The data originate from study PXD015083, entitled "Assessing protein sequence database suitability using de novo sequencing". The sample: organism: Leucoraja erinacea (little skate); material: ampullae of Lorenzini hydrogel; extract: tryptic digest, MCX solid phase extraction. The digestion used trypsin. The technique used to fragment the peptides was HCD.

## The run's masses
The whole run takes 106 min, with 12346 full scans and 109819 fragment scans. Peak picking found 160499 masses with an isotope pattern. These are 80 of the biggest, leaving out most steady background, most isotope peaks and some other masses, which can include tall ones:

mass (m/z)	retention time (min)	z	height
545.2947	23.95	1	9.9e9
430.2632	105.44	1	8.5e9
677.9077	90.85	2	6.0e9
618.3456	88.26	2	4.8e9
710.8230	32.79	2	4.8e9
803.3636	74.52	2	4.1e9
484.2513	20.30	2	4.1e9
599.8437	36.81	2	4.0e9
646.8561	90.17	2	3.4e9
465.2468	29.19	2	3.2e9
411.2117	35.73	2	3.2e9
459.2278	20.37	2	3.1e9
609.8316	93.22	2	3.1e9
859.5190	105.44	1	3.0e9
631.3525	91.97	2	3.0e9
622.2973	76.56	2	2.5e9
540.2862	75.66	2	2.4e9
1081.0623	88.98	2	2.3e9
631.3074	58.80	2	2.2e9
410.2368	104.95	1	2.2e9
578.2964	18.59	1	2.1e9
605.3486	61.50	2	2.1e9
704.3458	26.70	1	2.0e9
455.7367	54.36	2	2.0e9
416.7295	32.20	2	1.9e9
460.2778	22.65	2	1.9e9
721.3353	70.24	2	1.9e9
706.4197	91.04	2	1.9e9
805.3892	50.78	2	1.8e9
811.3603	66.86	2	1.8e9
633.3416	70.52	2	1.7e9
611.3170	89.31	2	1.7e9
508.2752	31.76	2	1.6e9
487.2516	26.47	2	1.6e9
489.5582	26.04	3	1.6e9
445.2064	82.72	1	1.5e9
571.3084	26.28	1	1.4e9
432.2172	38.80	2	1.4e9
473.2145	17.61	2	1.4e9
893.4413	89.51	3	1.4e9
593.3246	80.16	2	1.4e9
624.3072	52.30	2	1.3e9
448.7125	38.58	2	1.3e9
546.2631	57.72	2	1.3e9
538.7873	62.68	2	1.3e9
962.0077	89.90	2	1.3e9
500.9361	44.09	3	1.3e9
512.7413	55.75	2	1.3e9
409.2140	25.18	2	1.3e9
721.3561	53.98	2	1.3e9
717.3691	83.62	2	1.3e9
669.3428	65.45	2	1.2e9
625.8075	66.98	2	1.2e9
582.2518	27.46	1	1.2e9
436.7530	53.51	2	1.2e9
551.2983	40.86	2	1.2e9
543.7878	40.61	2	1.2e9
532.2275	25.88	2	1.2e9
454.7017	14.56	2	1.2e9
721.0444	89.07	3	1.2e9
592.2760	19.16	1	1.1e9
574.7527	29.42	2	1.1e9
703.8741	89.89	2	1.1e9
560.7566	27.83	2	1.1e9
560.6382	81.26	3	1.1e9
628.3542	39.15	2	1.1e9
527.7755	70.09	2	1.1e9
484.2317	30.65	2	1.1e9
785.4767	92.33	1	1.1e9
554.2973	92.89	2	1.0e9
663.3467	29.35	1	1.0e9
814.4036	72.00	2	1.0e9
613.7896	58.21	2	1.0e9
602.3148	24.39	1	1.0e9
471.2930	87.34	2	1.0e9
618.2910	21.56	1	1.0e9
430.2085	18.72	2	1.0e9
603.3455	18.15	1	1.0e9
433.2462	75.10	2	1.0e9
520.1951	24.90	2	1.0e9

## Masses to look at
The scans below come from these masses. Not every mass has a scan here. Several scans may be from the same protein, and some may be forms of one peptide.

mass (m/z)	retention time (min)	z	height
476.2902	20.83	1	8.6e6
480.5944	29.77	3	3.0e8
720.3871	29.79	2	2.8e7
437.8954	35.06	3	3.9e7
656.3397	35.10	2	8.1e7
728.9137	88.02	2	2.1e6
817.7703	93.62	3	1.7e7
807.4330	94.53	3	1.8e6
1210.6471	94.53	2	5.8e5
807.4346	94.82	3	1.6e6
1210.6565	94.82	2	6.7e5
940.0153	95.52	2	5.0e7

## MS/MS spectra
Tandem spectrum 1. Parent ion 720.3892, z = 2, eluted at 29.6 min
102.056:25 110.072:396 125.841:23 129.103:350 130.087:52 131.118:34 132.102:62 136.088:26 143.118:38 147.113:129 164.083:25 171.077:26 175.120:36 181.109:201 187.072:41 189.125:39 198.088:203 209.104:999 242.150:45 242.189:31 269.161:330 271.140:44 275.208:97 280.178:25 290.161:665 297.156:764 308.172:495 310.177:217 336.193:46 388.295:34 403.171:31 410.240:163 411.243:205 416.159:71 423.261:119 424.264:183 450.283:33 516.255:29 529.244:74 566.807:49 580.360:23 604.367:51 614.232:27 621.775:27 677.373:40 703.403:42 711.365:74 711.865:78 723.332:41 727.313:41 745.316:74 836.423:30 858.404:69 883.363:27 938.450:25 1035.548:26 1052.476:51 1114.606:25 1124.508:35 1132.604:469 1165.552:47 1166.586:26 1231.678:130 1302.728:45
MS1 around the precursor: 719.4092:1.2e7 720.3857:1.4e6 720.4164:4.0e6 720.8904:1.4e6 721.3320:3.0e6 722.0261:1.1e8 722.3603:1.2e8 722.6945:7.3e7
Fragment matches: [(147.113, "y(1) +K"), (275.208, "y(2) +K"), (388.295, "y(3) +I"), (604.367, "y(5) +SE"), (1035.548, "y(9)"), (1132.604, "y(10) +P"), (566.807, "y(10)++"), (1231.678, "y(11) +V"), (1302.728, "y(12) +A"), (209.104, "b(2) +HA"), (308.172, "b(3) +V"), (723.332, "b(7)"), (836.423, "b(8) +I"), (1052.476, "b(10) +SE"), (1165.552, "b(11) +I"), (129.103, "y(1)-H2O"), (130.087, "y(1)-NH3"), (1114.606, "y(10)-H2O"), (290.161, "b(3)-H2O"), (181.109, "a(2)"), (280.178, "a(3)"), (711.865, "prec-NH3++"), (242.189, "IK internal"), (416.159, "PSC[+57.0215]A internal"), (529.244, "PSC[+57.0215]AI internal"), (102.056, "E immonium"), (110.072, "H immonium")]
Sequence: HAVPSC[+57.0215]AISEIKK
ID confidence: 99%

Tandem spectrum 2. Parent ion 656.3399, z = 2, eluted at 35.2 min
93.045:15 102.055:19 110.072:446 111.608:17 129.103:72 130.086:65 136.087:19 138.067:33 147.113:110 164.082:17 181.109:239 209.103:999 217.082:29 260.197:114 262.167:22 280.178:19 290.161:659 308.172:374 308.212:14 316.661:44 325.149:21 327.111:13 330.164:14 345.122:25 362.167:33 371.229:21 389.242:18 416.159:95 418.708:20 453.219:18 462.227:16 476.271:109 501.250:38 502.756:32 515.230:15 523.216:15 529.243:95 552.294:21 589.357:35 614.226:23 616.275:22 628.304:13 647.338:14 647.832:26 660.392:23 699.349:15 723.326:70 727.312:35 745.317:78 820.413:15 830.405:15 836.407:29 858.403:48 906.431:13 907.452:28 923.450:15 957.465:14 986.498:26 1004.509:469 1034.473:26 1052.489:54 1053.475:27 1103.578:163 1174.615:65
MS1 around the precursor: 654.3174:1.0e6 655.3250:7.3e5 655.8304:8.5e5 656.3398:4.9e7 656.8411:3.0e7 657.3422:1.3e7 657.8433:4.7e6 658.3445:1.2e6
Relative to scan 1, this peptide measures about 128.10 Da lighter. Shared peaks include scan 1's b(2), b(3), b(7), b(8), b(10) and y(1). Moved by the same mass, divided by the ion's charge: scan 1's y(3) to 260.197 (y(2) here), y(5) to 476.271 (y(4) here), y(9) to 907.452 (y(8) here), y(10) to 1004.509 (y(9) here), y(10)++ to 502.756 (y(9)++ here).
Fragment matches: [(147.113, "y(1) +K"), (260.197, "y(2) +I"), (389.242, "y(3) +E"), (476.271, "y(4) +S"), (589.357, "y(5) +I"), (660.392, "y(6) +A"), (907.452, "y(8) +SC[+57.0215]"), (1004.509, "y(9) +P"), (502.756, "y(9)++"), (1103.578, "y(10) +V"), (552.294, "y(10)++"), (1174.615, "y(11) +A"), (209.103, "b(2) +HA"), (308.172, "b(3) +V"), (723.326, "b(7)"), (362.167, "b(7)++"), (836.407, "b(8) +I"), (418.708, "b(8)++"), (923.450, "b(9) +S"), (462.227, "b(9)++"), (1052.489, "b(10) +E"), (129.103, "y(1)-H2O"), (130.086, "y(1)-NH3"), (371.229, "y(3)-H2O"), (986.498, "y(9)-H2O"), (290.161, "b(3)-H2O"), (453.219, "b(9)-H2O++"), (1034.473, "b(10)-H2O"), (181.109, "a(2)"), (280.178, "a(3)"), (647.338, "prec-H2O++"), (647.832, "prec-NH3++"), (217.082, "SE internal"), (327.111, "PSC[+57.0215]-H2O internal"), (330.164, "ISE internal"), (345.122, "PSC[+57.0215] internal"), (416.159, "PSC[+57.0215]A internal"), (529.243, "PSC[+57.0215]AI internal"), (616.275, "PSC[+57.0215]AIS internal"), (102.055, "E immonium"), (110.072, "H immonium")]
Sequence: HAVPSC[+57.0215]AISEIK
ID confidence: 99%

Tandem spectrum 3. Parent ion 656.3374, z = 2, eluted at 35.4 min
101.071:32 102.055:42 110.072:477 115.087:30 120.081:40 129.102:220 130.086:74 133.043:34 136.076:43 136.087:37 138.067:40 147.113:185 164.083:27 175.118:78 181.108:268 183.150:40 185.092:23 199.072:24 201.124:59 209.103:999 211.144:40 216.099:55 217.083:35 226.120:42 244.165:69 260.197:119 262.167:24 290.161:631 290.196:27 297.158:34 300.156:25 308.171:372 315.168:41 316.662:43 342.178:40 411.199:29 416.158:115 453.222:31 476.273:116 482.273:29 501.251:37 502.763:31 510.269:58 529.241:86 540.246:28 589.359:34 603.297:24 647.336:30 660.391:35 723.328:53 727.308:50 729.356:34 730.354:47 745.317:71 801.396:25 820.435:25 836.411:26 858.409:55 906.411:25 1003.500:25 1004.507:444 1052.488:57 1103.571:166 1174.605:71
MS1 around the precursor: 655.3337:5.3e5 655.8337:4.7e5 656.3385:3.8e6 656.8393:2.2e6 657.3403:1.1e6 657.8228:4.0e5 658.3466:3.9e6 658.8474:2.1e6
Same precursor as scan 2 and at about the same time. Recurring here: scan 2's y(2), y(4), y(5), y(6), y(9), y(9)++, y(10) and y(11).
Fragment matches: [(147.113, "y(1) +K"), (260.197, "y(2) +I"), (476.273, "y(4) +SE"), (589.359, "y(5) +I"), (660.391, "y(6) +A"), (820.435, "y(7) +C[+57.0215]"), (1004.507, "y(9) +PS"), (502.763, "y(9)++"), (1103.571, "y(10) +V"), (1174.605, "y(11) +A"), (209.103, "b(2) +HA"), (308.171, "b(3) +V"), (723.328, "b(7)"), (836.411, "b(8) +I"), (1052.488, "b(10) +SE"), (129.102, "y(1)-H2O"), (130.086, "y(1)-NH3"), (290.161, "b(3)-H2O"), (453.222, "b(9)-H2O++"), (181.108, "a(2)"), (647.336, "prec-H2O++"), (185.092, "PS internal"), (199.072, "SE-H2O internal"), (201.124, "IS internal"), (217.083, "SE internal"), (416.158, "PSC[+57.0215]A internal"), (529.241, "PSC[+57.0215]AI internal"), (102.055, "E immonium"), (110.072, "H immonium"), (133.043, "C(cam) immonium")]
Sequence: HAVPSC[+57.0215]AISEIK
ID confidence: 99%

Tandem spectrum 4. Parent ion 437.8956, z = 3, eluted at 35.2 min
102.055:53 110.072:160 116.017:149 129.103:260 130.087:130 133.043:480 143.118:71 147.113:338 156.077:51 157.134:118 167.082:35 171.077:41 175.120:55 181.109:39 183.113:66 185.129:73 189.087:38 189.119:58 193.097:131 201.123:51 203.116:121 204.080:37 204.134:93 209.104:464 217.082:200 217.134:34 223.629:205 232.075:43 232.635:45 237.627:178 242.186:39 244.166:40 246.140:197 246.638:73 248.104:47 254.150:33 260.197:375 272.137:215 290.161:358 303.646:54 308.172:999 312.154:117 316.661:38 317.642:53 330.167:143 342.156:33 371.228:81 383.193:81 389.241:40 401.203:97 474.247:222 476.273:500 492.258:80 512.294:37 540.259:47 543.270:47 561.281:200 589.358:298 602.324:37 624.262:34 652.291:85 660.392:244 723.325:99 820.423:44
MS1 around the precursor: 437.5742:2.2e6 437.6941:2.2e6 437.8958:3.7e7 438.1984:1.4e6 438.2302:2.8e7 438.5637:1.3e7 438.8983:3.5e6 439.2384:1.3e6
Same neutral mass as scan 2, in a different charge state and at about the same time. Shared peaks include that scan's b(3), b(7), y(1), y(2), y(3), y(4), y(5) and y(6).
Fragment matches: [(147.113, "y(1) +K"), (260.197, "y(2) +I"), (389.241, "y(3) +E"), (476.273, "y(4) +S"), (589.358, "y(5) +I"), (660.392, "y(6) +A"), (820.423, "y(7) +C[+57.0215]"), (209.104, "b(2) +HA"), (308.172, "b(3) +V"), (203.116, "b(4)++ +P"), (492.258, "b(5) +S"), (652.291, "b(6) +C[+57.0215]"), (723.325, "b(7) +A"), (129.103, "y(1)-H2O"), (130.087, "y(1)-NH3"), (242.186, "y(2)-H2O"), (371.228, "y(3)-H2O"), (290.161, "b(3)-H2O"), (474.247, "b(5)-H2O"), (237.627, "b(5)-H2O++"), (317.642, "b(6)-H2O++"), (181.109, "a(2)"), (157.134, "AI-CO internal"), (183.113, "IS-H2O internal"), (185.129, "AI internal"), (189.087, "SE-CO internal"), (201.123, "IS internal"), (204.080, "C[+57.0215]A-CO internal"), (217.082, "SE internal"), (232.075, "C[+57.0215]A internal"), (312.154, "ISE-H2O internal"), (330.167, "ISE internal"), (401.203, "AISE internal"), (102.055, "E immonium"), (110.072, "H immonium"), (133.043, "C(cam) immonium")]
Sequence: HAVPSC[+57.0215]AISEIK
ID confidence: 99%

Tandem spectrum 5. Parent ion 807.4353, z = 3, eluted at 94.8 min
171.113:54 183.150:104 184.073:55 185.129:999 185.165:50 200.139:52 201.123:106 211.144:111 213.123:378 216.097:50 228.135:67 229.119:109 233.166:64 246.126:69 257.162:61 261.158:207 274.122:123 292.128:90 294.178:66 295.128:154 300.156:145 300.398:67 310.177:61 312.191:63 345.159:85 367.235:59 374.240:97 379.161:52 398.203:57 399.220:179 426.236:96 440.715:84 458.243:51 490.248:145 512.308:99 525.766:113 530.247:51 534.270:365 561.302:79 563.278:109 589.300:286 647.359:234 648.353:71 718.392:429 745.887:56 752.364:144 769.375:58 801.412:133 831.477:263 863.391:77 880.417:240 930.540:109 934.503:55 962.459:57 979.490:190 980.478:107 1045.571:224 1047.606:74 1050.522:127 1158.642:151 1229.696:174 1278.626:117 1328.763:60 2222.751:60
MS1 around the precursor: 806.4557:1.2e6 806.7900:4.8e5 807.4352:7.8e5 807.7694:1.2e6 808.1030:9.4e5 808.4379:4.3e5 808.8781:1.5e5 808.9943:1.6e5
Fragment matches: [(261.158, "y(2) +NK"), (374.240, "y(3) +I"), (534.270, "y(4) +C[+57.0215]"), (647.359, "y(5) +L"), (718.392, "y(6) +A"), (831.477, "y(7) +L"), (930.540, "y(8) +V"), (1045.571, "y(9) +D"), (1229.696, "y(11) +AL"), (1328.763, "y(12) +V"), (213.123, "b(2) +[+26.0157]-SV"), (310.177, "b(3) +P"), (801.412, "b(7)"), (185.129, "a(2)"), (171.113, "VA internal"), (183.150, "PL-CO internal"), (200.139, "QV-CO internal"), (201.123, "LD-CO internal"), (211.144, "PL internal"), (216.097, "TN internal"), (228.135, "QV internal"), (229.119, "LD internal"), (246.126, "LC[+57.0215]-CO internal"), (274.122, "LC[+57.0215] internal"), (292.128, "YQ internal"), (300.156, "ALD internal"), (312.191, "PLT internal"), (345.159, "ALC[+57.0215] internal"), (379.161, "TNY internal"), (426.236, "PLTN internal"), (458.243, "LALC[+57.0215] internal"), (589.300, "PLTNY internal"), (752.364, "PLTNYY internal")]
Sequence: [+26.0157]-SVPLTNYYQVALDVLALC[+57.0215]INK
ID confidence: 85%

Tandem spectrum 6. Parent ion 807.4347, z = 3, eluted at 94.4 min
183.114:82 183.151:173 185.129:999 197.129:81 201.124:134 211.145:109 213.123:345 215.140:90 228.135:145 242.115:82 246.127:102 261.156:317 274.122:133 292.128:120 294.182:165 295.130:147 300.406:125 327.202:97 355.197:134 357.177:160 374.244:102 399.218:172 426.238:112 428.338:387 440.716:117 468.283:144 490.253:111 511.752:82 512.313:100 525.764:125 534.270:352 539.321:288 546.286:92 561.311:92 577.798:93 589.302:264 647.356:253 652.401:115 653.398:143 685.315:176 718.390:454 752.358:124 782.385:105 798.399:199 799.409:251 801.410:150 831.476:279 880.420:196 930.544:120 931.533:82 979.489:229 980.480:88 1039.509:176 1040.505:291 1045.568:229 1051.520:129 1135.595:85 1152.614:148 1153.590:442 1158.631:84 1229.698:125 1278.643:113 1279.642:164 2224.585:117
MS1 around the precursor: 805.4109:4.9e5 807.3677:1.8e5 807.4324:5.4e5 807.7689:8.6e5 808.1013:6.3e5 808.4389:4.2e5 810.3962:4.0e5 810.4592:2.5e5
Same precursor as scan 5 and at about the same time. Shared peaks include scan 5's y(3), y(4), y(5), y(6), y(7), y(8), y(9) and y(11).
Fragment matches: [(261.156, "y(2) +NK"), (374.244, "y(3) +I"), (534.270, "y(4) +C[+57.0215]"), (647.356, "y(5) +L"), (718.390, "y(6) +A"), (831.476, "y(7) +L"), (930.544, "y(8) +V"), (1045.568, "y(9) +D"), (1229.698, "y(11) +AL"), (213.123, "b(2) +[+26.0157]-SV"), (801.410, "b(7)"), (185.129, "a(2)"), (589.302, "PLTNY internal"), (752.358, "PLTNYY internal")]
Sequence: [+26.0157]-SVPLTNYYQVALDVLALC[+57.0215]INK
ID confidence: 85%

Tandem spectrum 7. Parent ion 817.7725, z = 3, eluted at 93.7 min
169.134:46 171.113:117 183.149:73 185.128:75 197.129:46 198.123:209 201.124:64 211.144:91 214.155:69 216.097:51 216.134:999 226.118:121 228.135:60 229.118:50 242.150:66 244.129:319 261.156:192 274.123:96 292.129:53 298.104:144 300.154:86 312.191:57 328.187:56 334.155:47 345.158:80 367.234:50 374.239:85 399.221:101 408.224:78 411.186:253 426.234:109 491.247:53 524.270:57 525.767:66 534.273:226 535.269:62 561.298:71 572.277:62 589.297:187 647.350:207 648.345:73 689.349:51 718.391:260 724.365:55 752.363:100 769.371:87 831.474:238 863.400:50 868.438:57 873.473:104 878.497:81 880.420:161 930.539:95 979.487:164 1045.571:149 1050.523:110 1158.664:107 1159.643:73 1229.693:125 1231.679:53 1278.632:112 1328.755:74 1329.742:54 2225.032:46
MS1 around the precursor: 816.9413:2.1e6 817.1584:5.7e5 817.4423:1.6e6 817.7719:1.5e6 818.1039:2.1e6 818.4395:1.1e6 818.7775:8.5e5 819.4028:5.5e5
Compared with scan 5, this peptide measures about 31.01 Da heavier. Shared peaks include that scan's y(4), y(5), y(6), y(7), y(8), y(9), y(11) and y(12). Shifted by that mass: scan 5's b(2) to 244.129.
Fragment matches: [(261.156, "y(2) +NK"), (374.239, "y(3) +I"), (534.273, "y(4) +C[+57.0215]"), (647.350, "y(5) +L"), (718.391, "y(6) +A"), (831.474, "y(7) +L"), (930.539, "y(8) +V"), (1045.571, "y(9) +D"), (1158.664, "y(10) +L"), (1229.693, "y(11) +A"), (1328.755, "y(12) +V"), (244.129, "b(2) +[+57.0215]-SV"), (226.118, "b(2)-H2O"), (216.134, "a(2)"), (169.134, "VP-CO internal"), (171.113, "VA internal"), (183.149, "PL-CO internal"), (185.128, "AL internal"), (197.129, "VP internal"), (201.124, "LD-CO internal"), (211.144, "PL internal"), (216.097, "TN internal"), (228.135, "QV internal"), (229.118, "LD internal"), (274.123, "LC[+57.0215] internal"), (292.129, "YQ internal"), (300.154, "ALD internal"), (312.191, "PLT internal"), (328.187, "LDV internal"), (345.158, "ALC[+57.0215] internal"), (399.221, "VALD internal"), (426.234, "PLTN internal"), (589.297, "PLTNY internal"), (752.363, "PLTNYY internal")]
Sequence: [+57.0215]-SVPLTNYYQVALDVLALC[+57.0215]INK
ID confidence: 75%

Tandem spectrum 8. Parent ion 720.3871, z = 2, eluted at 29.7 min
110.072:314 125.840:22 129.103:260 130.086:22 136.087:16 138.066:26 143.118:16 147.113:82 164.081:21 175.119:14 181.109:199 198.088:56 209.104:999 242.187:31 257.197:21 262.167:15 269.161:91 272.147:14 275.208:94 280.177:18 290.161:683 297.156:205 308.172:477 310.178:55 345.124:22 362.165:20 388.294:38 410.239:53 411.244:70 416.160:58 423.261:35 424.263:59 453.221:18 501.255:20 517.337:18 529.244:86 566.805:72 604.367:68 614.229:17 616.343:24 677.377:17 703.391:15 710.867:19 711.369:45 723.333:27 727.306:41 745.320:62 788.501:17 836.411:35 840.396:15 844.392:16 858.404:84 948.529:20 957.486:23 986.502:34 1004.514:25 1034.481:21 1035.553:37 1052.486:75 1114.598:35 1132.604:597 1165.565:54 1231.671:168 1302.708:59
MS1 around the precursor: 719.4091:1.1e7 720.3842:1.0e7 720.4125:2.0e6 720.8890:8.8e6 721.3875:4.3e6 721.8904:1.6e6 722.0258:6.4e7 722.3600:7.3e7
The same precursor as scan 1 and at about the same time. Shared peaks include that scan's y(2), y(3), y(5), y(9), y(10), y(10)++, y(11) and y(12).
Fragment matches: [(147.113, "y(1) +K"), (275.208, "y(2) +K"), (388.294, "y(3) +I"), (517.337, "y(4) +E"), (604.367, "y(5) +S"), (948.529, "y(8) +C[+57.0215]AI"), (1035.553, "y(9) +S"), (1132.604, "y(10) +P"), (566.805, "y(10)++"), (1231.671, "y(11) +V"), (616.343, "y(11)++"), (1302.708, "y(12) +A"), (209.104, "b(2) +HA"), (308.172, "b(3) +V"), (723.333, "b(7)"), (362.165, "b(7)++"), (836.411, "b(8) +I"), (1052.486, "b(10) +SE"), (1165.565, "b(11) +I"), (129.103, "y(1)-H2O"), (130.086, "y(1)-NH3"), (257.197, "y(2)-H2O"), (1114.598, "y(10)-H2O"), (290.161, "b(3)-H2O"), (453.221, "b(9)-H2O++"), (1034.481, "b(10)-H2O"), (181.109, "a(2)"), (280.177, "a(3)"), (242.187, "IK internal"), (345.124, "PSC[+57.0215] internal"), (416.160, "PSC[+57.0215]A internal"), (529.244, "PSC[+57.0215]AI internal"), (110.072, "H immonium")]
Sequence: HAVPSC[+57.0215]AISEIKK
ID confidence: 99%

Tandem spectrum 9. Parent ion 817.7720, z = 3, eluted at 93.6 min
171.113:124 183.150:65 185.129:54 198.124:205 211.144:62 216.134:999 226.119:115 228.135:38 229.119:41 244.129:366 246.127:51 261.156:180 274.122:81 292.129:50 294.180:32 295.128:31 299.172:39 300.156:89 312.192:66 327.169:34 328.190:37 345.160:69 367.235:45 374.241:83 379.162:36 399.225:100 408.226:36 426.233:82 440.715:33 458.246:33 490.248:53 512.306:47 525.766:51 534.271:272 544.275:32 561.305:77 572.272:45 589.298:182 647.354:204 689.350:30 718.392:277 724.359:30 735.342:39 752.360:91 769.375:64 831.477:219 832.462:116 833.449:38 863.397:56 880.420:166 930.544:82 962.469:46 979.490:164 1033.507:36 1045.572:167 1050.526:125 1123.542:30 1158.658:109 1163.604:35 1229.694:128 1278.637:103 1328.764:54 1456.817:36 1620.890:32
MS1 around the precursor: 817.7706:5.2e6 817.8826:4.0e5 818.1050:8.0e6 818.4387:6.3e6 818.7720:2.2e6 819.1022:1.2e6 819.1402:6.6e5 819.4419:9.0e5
Against scan 5, this peptide measures about 31.01 Da heavier. Shared peaks include scan 5's y(4), y(5), y(6), y(7), y(8), y(9), y(11) and y(12). Shifted by that mass: scan 5's b(2) to 244.129.
Fragment matches: [(261.156, "y(2) +NK"), (374.241, "y(3) +I"), (534.271, "y(4) +C[+57.0215]"), (647.354, "y(5) +L"), (718.392, "y(6) +A"), (831.477, "y(7) +L"), (930.544, "y(8) +V"), (1045.572, "y(9) +D"), (1158.658, "y(10) +L"), (1229.694, "y(11) +A"), (1328.764, "y(12) +V"), (1456.817, "y(13) +Q"), (244.129, "b(2) +[+57.0215]-SV"), (1123.542, "b(9)"), (226.119, "b(2)-H2O"), (216.134, "a(2)"), (171.113, "VA internal"), (183.150, "PL-CO internal"), (185.129, "AL internal"), (211.144, "PL internal"), (228.135, "QV internal"), (229.119, "LD internal"), (246.127, "LC[+57.0215]-CO internal"), (274.122, "LC[+57.0215] internal"), (292.129, "YQ internal"), (294.180, "PLT-H2O internal"), (299.172, "QVA internal"), (300.156, "ALD internal"), (312.192, "PLT internal"), (328.190, "LDV internal"), (345.160, "ALC[+57.0215] internal"), (379.162, "TNY internal"), (399.225, "VALD internal"), (426.233, "PLTN internal"), (458.246, "LALC[+57.0215] internal"), (589.298, "PLTNY internal"), (752.360, "PLTNYY internal")]
Sequence: [+57.0215]-SVPLTNYYQVALDVLALC[+57.0215]INK
ID confidence: 75%

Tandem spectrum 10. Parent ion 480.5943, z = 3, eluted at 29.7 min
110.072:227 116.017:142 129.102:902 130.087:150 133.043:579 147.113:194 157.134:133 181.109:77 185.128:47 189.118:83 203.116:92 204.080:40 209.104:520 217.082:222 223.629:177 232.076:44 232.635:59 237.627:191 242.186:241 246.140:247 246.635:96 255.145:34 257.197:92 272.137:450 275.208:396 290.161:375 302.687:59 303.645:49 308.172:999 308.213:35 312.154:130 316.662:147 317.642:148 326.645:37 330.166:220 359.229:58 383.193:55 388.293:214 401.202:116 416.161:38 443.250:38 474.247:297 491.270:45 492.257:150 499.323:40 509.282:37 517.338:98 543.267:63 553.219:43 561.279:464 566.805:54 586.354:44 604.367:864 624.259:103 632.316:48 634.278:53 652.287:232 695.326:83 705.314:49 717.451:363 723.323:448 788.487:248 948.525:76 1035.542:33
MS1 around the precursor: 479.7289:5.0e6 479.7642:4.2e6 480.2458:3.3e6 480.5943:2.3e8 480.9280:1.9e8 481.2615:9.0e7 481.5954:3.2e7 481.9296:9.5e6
Same neutral mass as scan 8, at another charge and at about the same time. Shared peaks include that scan's y(1), y(2), y(3), y(4), y(5), y(8), y(9) and y(10)++.
Fragment matches: [(147.113, "y(1) +K"), (275.208, "y(2) +K"), (388.293, "y(3) +I"), (517.338, "y(4) +E"), (604.367, "y(5) +S"), (302.687, "y(5)++"), (717.451, "y(6) +I"), (359.229, "y(6)++"), (788.487, "y(7) +A"), (948.525, "y(8) +C[+57.0215]"), (1035.542, "y(9) +S"), (566.805, "y(10)++ +P"), (209.104, "b(2) +HA"), (308.172, "b(3) +V"), (203.116, "b(4)++ +P"), (492.257, "b(5) +S"), (246.635, "b(5)++"), (652.287, "b(6) +C[+57.0215]"), (326.645, "b(6)++"), (723.323, "b(7) +A"), (129.102, "y(1)-H2O"), (130.087, "y(1)-NH3"), (257.197, "y(2)-H2O"), (499.323, "y(4)-H2O"), (586.354, "y(5)-H2O"), (290.161, "b(3)-H2O"), (474.247, "b(5)-H2O"), (237.627, "b(5)-H2O++"), (634.278, "b(6)-H2O"), (317.642, "b(6)-H2O++"), (705.314, "b(7)-H2O"), (181.109, "a(2)"), (695.326, "a(7)"), (157.134, "AI-CO internal"), (185.128, "AI internal"), (204.080, "C[+57.0215]A-CO internal"), (217.082, "SE internal"), (232.076, "C[+57.0215]A internal"), (242.186, "IK internal"), (312.154, "ISE-H2O internal"), (330.166, "ISE internal"), (401.202, "AISE internal"), (416.161, "PSC[+57.0215]A internal"), (443.250, "ISEI internal"), (110.072, "H immonium"), (133.043, "C(cam) immonium")]
Sequence: HAVPSC[+57.0215]AISEIKK
ID confidence: 99%

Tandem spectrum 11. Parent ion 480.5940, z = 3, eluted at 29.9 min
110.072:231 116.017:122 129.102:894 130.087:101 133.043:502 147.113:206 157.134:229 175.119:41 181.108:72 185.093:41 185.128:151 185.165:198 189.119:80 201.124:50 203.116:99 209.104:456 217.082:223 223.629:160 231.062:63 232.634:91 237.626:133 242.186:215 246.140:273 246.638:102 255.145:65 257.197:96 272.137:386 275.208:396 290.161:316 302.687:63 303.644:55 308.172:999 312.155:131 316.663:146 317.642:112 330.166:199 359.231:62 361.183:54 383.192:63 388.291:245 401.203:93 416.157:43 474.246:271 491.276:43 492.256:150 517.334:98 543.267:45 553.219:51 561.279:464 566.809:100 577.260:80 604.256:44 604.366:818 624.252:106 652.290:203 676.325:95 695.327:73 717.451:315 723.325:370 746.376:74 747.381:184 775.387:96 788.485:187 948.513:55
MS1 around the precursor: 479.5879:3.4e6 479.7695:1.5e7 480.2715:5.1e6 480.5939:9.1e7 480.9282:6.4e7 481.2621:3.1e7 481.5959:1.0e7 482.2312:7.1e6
Same neutral mass as scan 8, at another charge and at about the same time. Shared peaks include that scan's b(7), y(1), y(2), y(3), y(4), y(5), y(8) and y(10)++.
Fragment matches: [(147.113, "y(1) +K"), (275.208, "y(2) +K"), (388.291, "y(3) +I"), (517.334, "y(4) +E"), (604.366, "y(5) +S"), (302.687, "y(5)++"), (717.451, "y(6) +I"), (359.231, "y(6)++"), (788.485, "y(7) +A"), (948.513, "y(8) +C[+57.0215]"), (566.809, "y(10)++ +PS"), (209.104, "b(2) +HA"), (308.172, "b(3) +V"), (203.116, "b(4)++ +P"), (492.256, "b(5) +S"), (652.290, "b(6) +C[+57.0215]"), (723.325, "b(7) +A"), (129.102, "y(1)-H2O"), (130.087, "y(1)-NH3"), (257.197, "y(2)-H2O"), (290.161, "b(3)-H2O"), (474.246, "b(5)-H2O"), (237.626, "b(5)-H2O++"), (317.642, "b(6)-H2O++"), (181.108, "a(2)"), (695.327, "a(7)"), (157.134, "AI-CO internal"), (185.093, "PS internal"), (185.128, "AI internal"), (201.124, "IS internal"), (217.082, "SE internal"), (242.186, "IK internal"), (312.155, "ISE-H2O internal"), (330.166, "ISE internal"), (401.203, "AISE internal"), (416.157, "PSC[+57.0215]A internal"), (110.072, "H immonium"), (133.043, "C(cam) immonium")]
Sequence: HAVPSC[+57.0215]AISEIKK
ID confidence: 99%

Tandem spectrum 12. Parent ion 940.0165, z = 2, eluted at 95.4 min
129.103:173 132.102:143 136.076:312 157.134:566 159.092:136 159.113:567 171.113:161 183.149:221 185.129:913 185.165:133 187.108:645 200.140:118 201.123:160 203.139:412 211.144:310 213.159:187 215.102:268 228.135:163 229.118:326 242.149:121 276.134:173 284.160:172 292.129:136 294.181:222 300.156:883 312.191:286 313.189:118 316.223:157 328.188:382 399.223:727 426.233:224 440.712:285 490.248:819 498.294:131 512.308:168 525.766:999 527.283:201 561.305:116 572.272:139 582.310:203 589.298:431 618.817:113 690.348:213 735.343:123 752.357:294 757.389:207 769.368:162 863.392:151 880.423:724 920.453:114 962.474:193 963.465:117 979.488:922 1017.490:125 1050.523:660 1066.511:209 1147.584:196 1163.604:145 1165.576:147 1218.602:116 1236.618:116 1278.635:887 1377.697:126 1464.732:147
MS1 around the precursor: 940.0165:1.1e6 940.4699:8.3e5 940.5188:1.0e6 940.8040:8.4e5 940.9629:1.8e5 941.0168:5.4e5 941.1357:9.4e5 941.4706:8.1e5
Fragment matches: [(132.102, "y(1) +L"), (203.139, "y(2) +A"), (316.223, "y(3) +L"), (187.108, "b(2) +SV"), (284.160, "b(3) +P"), (498.294, "b(5) +LT"), (1066.511, "b(9)"), (1165.576, "b(10) +V"), (1236.618, "b(11) +A"), (1464.732, "b(13) +LD"), (185.129, "y(2)-H2O"), (512.308, "y(5)-H2O"), (757.389, "b(7)-H2O"), (920.453, "b(8)-H2O"), (1147.584, "b(10)-H2O"), (1218.602, "b(11)-H2O"), (159.113, "a(2)"), (294.181, "PLT-H2O internal"), (300.156, "ALD internal"), (312.191, "PLT internal"), (328.188, "LDV internal"), (399.223, "VALD internal"), (426.233, "PLTN internal"), (589.298, "PLTNY internal"), (752.357, "PLTNYY internal"), (136.076, "Y immonium")]
Sequence: SVPLTNYYQVALDVLAL
ID confidence: 99%

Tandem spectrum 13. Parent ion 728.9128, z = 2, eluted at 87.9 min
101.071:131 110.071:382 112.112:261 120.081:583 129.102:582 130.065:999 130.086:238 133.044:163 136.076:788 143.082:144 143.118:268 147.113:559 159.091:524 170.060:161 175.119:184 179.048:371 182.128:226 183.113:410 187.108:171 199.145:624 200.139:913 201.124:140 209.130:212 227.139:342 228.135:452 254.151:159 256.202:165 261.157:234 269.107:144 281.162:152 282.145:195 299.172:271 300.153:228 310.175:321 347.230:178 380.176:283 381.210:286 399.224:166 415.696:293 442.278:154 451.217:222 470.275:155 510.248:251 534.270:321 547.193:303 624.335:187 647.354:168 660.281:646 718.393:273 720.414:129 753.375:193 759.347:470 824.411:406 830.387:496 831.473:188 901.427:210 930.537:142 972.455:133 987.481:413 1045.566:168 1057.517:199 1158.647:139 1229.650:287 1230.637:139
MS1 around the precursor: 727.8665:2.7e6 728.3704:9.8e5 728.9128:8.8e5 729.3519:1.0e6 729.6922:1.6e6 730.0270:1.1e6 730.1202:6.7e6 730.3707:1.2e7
Against scan 6, this peptide measures about 963.47 Da lighter. The peaks in common include scan 6's y(2), y(4), y(5), y(6), y(7), y(8) and y(9).
Fragment matches: [(147.113, "y(1) +K"), (261.157, "y(2) +N"), (534.270, "y(4) +C[+57.0215]I"), (647.354, "y(5) +L"), (718.393, "y(6) +A"), (831.473, "y(7) +L"), (930.537, "y(8) +V"), (1045.566, "y(9) +D"), (1158.647, "y(10) +L"), (228.135, "b(2) +QV"), (299.172, "b(3) +A"), (129.102, "y(1)-H2O"), (130.086, "y(1)-NH3"), (281.162, "b(3)-H2O"), (282.145, "b(3)-NH3"), (510.248, "b(5)-NH3"), (101.071, "a(1)"), (200.139, "a(2)"), (720.414, "prec-NH3++"), (300.153, "ALD internal"), (399.224, "VALD internal"), (133.044, "C(cam) immonium")]
Sequence: QVALDVLALC[+57.0215]INK
ID confidence: 99%

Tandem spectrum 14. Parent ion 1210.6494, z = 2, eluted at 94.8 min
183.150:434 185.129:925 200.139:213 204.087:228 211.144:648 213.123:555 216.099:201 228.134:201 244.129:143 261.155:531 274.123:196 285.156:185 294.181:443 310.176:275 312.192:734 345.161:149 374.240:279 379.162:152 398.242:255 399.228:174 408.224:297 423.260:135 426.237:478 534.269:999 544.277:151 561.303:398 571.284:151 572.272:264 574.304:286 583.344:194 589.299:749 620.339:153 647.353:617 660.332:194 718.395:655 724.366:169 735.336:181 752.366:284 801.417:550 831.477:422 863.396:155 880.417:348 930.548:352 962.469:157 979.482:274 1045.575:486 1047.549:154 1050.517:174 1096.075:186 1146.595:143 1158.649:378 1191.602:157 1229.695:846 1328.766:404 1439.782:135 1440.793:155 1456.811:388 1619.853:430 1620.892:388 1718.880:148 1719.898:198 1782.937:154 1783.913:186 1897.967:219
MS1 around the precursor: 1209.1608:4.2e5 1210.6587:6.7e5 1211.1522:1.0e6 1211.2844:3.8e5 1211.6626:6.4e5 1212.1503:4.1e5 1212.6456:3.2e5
The same neutral mass as scan 5, at another charge and at about the same time. The peaks in common include that scan's y(4), y(5), y(6), y(7), y(8), y(9), y(11) and y(12).
Fragment matches: [(261.155, "y(2) +NK"), (374.240, "y(3) +I"), (534.269, "y(4) +C[+57.0215]"), (647.353, "y(5) +L"), (718.395, "y(6) +A"), (831.477, "y(7) +L"), (930.548, "y(8) +V"), (1045.575, "y(9) +D"), (1158.649, "y(10) +L"), (1229.695, "y(11) +A"), (1328.766, "y(12) +V"), (1456.811, "y(13) +Q"), (1619.853, "y(14) +Y"), (1782.937, "y(15) +Y"), (213.123, "b(2) +[+26.0157]-SV"), (310.176, "b(3) +P"), (423.260, "b(4) +L"), (801.417, "b(7) +TNY"), (1191.602, "b(10) +YQV"), (244.129, "y(2)-NH3"), (1439.782, "y(13)-NH3"), (1047.549, "y(18)-NH3++"), (1096.075, "y(19)-NH3++"), (620.339, "b(6)-H2O"), (185.129, "a(2)"), (183.150, "PL-CO internal"), (200.139, "QV-CO internal"), (211.144, "PL internal"), (216.099, "TN internal"), (228.134, "QV internal"), (274.123, "LC[+57.0215] internal"), (294.181, "PLT-H2O internal"), (312.192, "PLT internal"), (345.161, "ALC[+57.0215] internal"), (379.162, "TNY internal"), (426.237, "PLTN internal"), (589.299, "PLTNY internal"), (752.366, "PLTNYY internal"), (1440.793, "y(13)-NH3 M+1")]
Sequence: [+26.0157]-SVPLTNYYQVALDVLALC[+57.0215]INK
ID confidence: 80%

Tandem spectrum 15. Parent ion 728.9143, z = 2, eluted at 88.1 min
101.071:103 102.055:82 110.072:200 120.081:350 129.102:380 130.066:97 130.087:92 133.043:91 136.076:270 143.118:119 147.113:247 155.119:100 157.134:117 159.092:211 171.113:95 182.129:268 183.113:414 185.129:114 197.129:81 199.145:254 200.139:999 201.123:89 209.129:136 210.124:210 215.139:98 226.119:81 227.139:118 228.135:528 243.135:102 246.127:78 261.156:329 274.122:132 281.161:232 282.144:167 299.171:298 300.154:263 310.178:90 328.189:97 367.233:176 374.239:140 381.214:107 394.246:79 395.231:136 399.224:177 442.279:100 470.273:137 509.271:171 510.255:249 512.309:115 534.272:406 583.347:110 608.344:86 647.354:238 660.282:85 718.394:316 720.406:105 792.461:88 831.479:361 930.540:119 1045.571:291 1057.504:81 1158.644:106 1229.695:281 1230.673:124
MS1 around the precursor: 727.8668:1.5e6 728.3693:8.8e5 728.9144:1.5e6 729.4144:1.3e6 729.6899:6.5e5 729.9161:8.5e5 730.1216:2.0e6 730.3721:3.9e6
The same precursor as scan 13 and at about the same time. Shared peaks include that scan's y(2), y(4), y(5), y(6), y(7), y(8), y(9) and y(10).
Fragment matches: [(147.113, "y(1) +K"), (261.156, "y(2) +N"), (374.239, "y(3) +I"), (534.272, "y(4) +C[+57.0215]"), (647.354, "y(5) +L"), (718.394, "y(6) +A"), (831.479, "y(7) +L"), (930.540, "y(8) +V"), (1045.571, "y(9) +D"), (1158.644, "y(10) +L"), (1229.695, "y(11) +A"), (228.135, "b(2) +QV"), (299.171, "b(3) +A"), (129.102, "y(1)-H2O"), (130.087, "y(1)-NH3"), (210.124, "b(2)-H2O"), (281.161, "b(3)-H2O"), (282.144, "b(3)-NH3"), (394.246, "b(4)-H2O"), (395.231, "b(4)-NH3"), (509.271, "b(5)-H2O"), (510.255, "b(5)-NH3"), (608.344, "b(6)-H2O"), (792.461, "b(8)-H2O"), (101.071, "a(1)"), (200.139, "a(2)"), (720.406, "prec-NH3++"), (143.118, "VA-CO internal"), (157.134, "AL-CO internal"), (171.113, "VA internal"), (185.129, "AL internal"), (246.127, "LC[+57.0215]-CO internal"), (274.122, "LC[+57.0215] internal"), (300.154, "ALD internal"), (328.189, "LDV internal"), (399.224, "VALD internal"), (133.043, "C(cam) immonium")]
Sequence: QVALDVLALC[+57.0215]INK
ID confidence: 99%

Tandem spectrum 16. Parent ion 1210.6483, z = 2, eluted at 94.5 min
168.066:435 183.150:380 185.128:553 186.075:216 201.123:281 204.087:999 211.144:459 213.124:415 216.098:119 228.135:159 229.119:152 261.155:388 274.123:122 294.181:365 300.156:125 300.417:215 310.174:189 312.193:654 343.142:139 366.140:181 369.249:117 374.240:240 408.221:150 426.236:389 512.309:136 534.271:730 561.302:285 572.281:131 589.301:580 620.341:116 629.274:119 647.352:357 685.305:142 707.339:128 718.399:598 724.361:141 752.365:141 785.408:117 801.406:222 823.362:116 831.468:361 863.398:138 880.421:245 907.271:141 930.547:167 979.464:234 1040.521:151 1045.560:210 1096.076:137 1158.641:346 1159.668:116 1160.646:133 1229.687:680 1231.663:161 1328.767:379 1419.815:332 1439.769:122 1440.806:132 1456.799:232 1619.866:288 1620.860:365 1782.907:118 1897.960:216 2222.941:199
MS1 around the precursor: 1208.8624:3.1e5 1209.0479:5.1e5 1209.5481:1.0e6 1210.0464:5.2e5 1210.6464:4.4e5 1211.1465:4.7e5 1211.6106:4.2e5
The same neutral mass as scan 6, in a different charge state and at about the same time. Recurring here: scan 6's y(3), y(4), y(5), y(6), y(7), y(8), y(9) and y(11).
Fragment matches: [(261.155, "y(2) +NK"), (374.240, "y(3) +I"), (534.271, "y(4) +C[+57.0215]"), (647.352, "y(5) +L"), (718.399, "y(6) +A"), (831.468, "y(7) +L"), (930.547, "y(8) +V"), (1045.560, "y(9) +D"), (1158.641, "y(10) +L"), (1229.687, "y(11) +A"), (1328.767, "y(12) +V"), (1456.799, "y(13) +Q"), (1619.866, "y(14) +Y"), (213.124, "b(2) +[+26.0157]-SV"), (310.174, "b(3) +P"), (801.406, "b(7)"), (1439.769, "y(13)-NH3"), (1096.076, "y(19)-NH3++"), (620.341, "b(6)-H2O"), (185.128, "a(2)"), (294.181, "PLT-H2O internal"), (300.156, "ALD internal"), (312.193, "PLT internal"), (426.236, "PLTN internal"), (1620.860, "y(14) M+1")]
Sequence: [+26.0157]-SVPLTNYYQVALDVLALC[+57.0215]INK
ID confidence: 80%

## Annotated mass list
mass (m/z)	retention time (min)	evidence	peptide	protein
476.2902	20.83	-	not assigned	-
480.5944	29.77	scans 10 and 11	HAVPSC[+57.0215]AISEIKK	TCN1
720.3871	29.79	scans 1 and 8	HAVPSC[+57.0215]AISEIKK	TCN1
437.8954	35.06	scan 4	HAVPSC[+57.0215]AISEIK	TCN1
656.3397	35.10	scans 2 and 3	HAVPSC[+57.0215]AISEIK	TCN1
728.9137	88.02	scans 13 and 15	QVALDVLALC[+57.0215]INK	TCN1
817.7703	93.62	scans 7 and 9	[+57.0215]-SVPLTNYYQVALDVLALC[+57.0215]INK (uncertain)	TCN1, if the peptide is right
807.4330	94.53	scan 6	[+26.0157]-SVPLTNYYQVALDVLALC[+57.0215]INK	TCN1
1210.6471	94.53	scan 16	[+26.0157]-SVPLTNYYQVALDVLALC[+57.0215]INK (uncertain)	TCN1, if the peptide is right
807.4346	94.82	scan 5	[+26.0157]-SVPLTNYYQVALDVLALC[+57.0215]INK	TCN1
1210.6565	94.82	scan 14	[+26.0157]-SVPLTNYYQVALDVLALC[+57.0215]INK (uncertain)	TCN1, if the peptide is right
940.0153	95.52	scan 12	SVPLTNYYQVALDVLAL	TCN1

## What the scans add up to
- Scans 1, 2, 3, 4, 5, 6, 8, 10, 11, 12, 13 and 15: 5 peptides of Transcobalamin 1 (TCN1, A0A0B4UD87, Leucoraja erinaceus). These scans cover residues 135-168 of its 417 residues. Scans 7, 9, 14 and 16 may belong here too.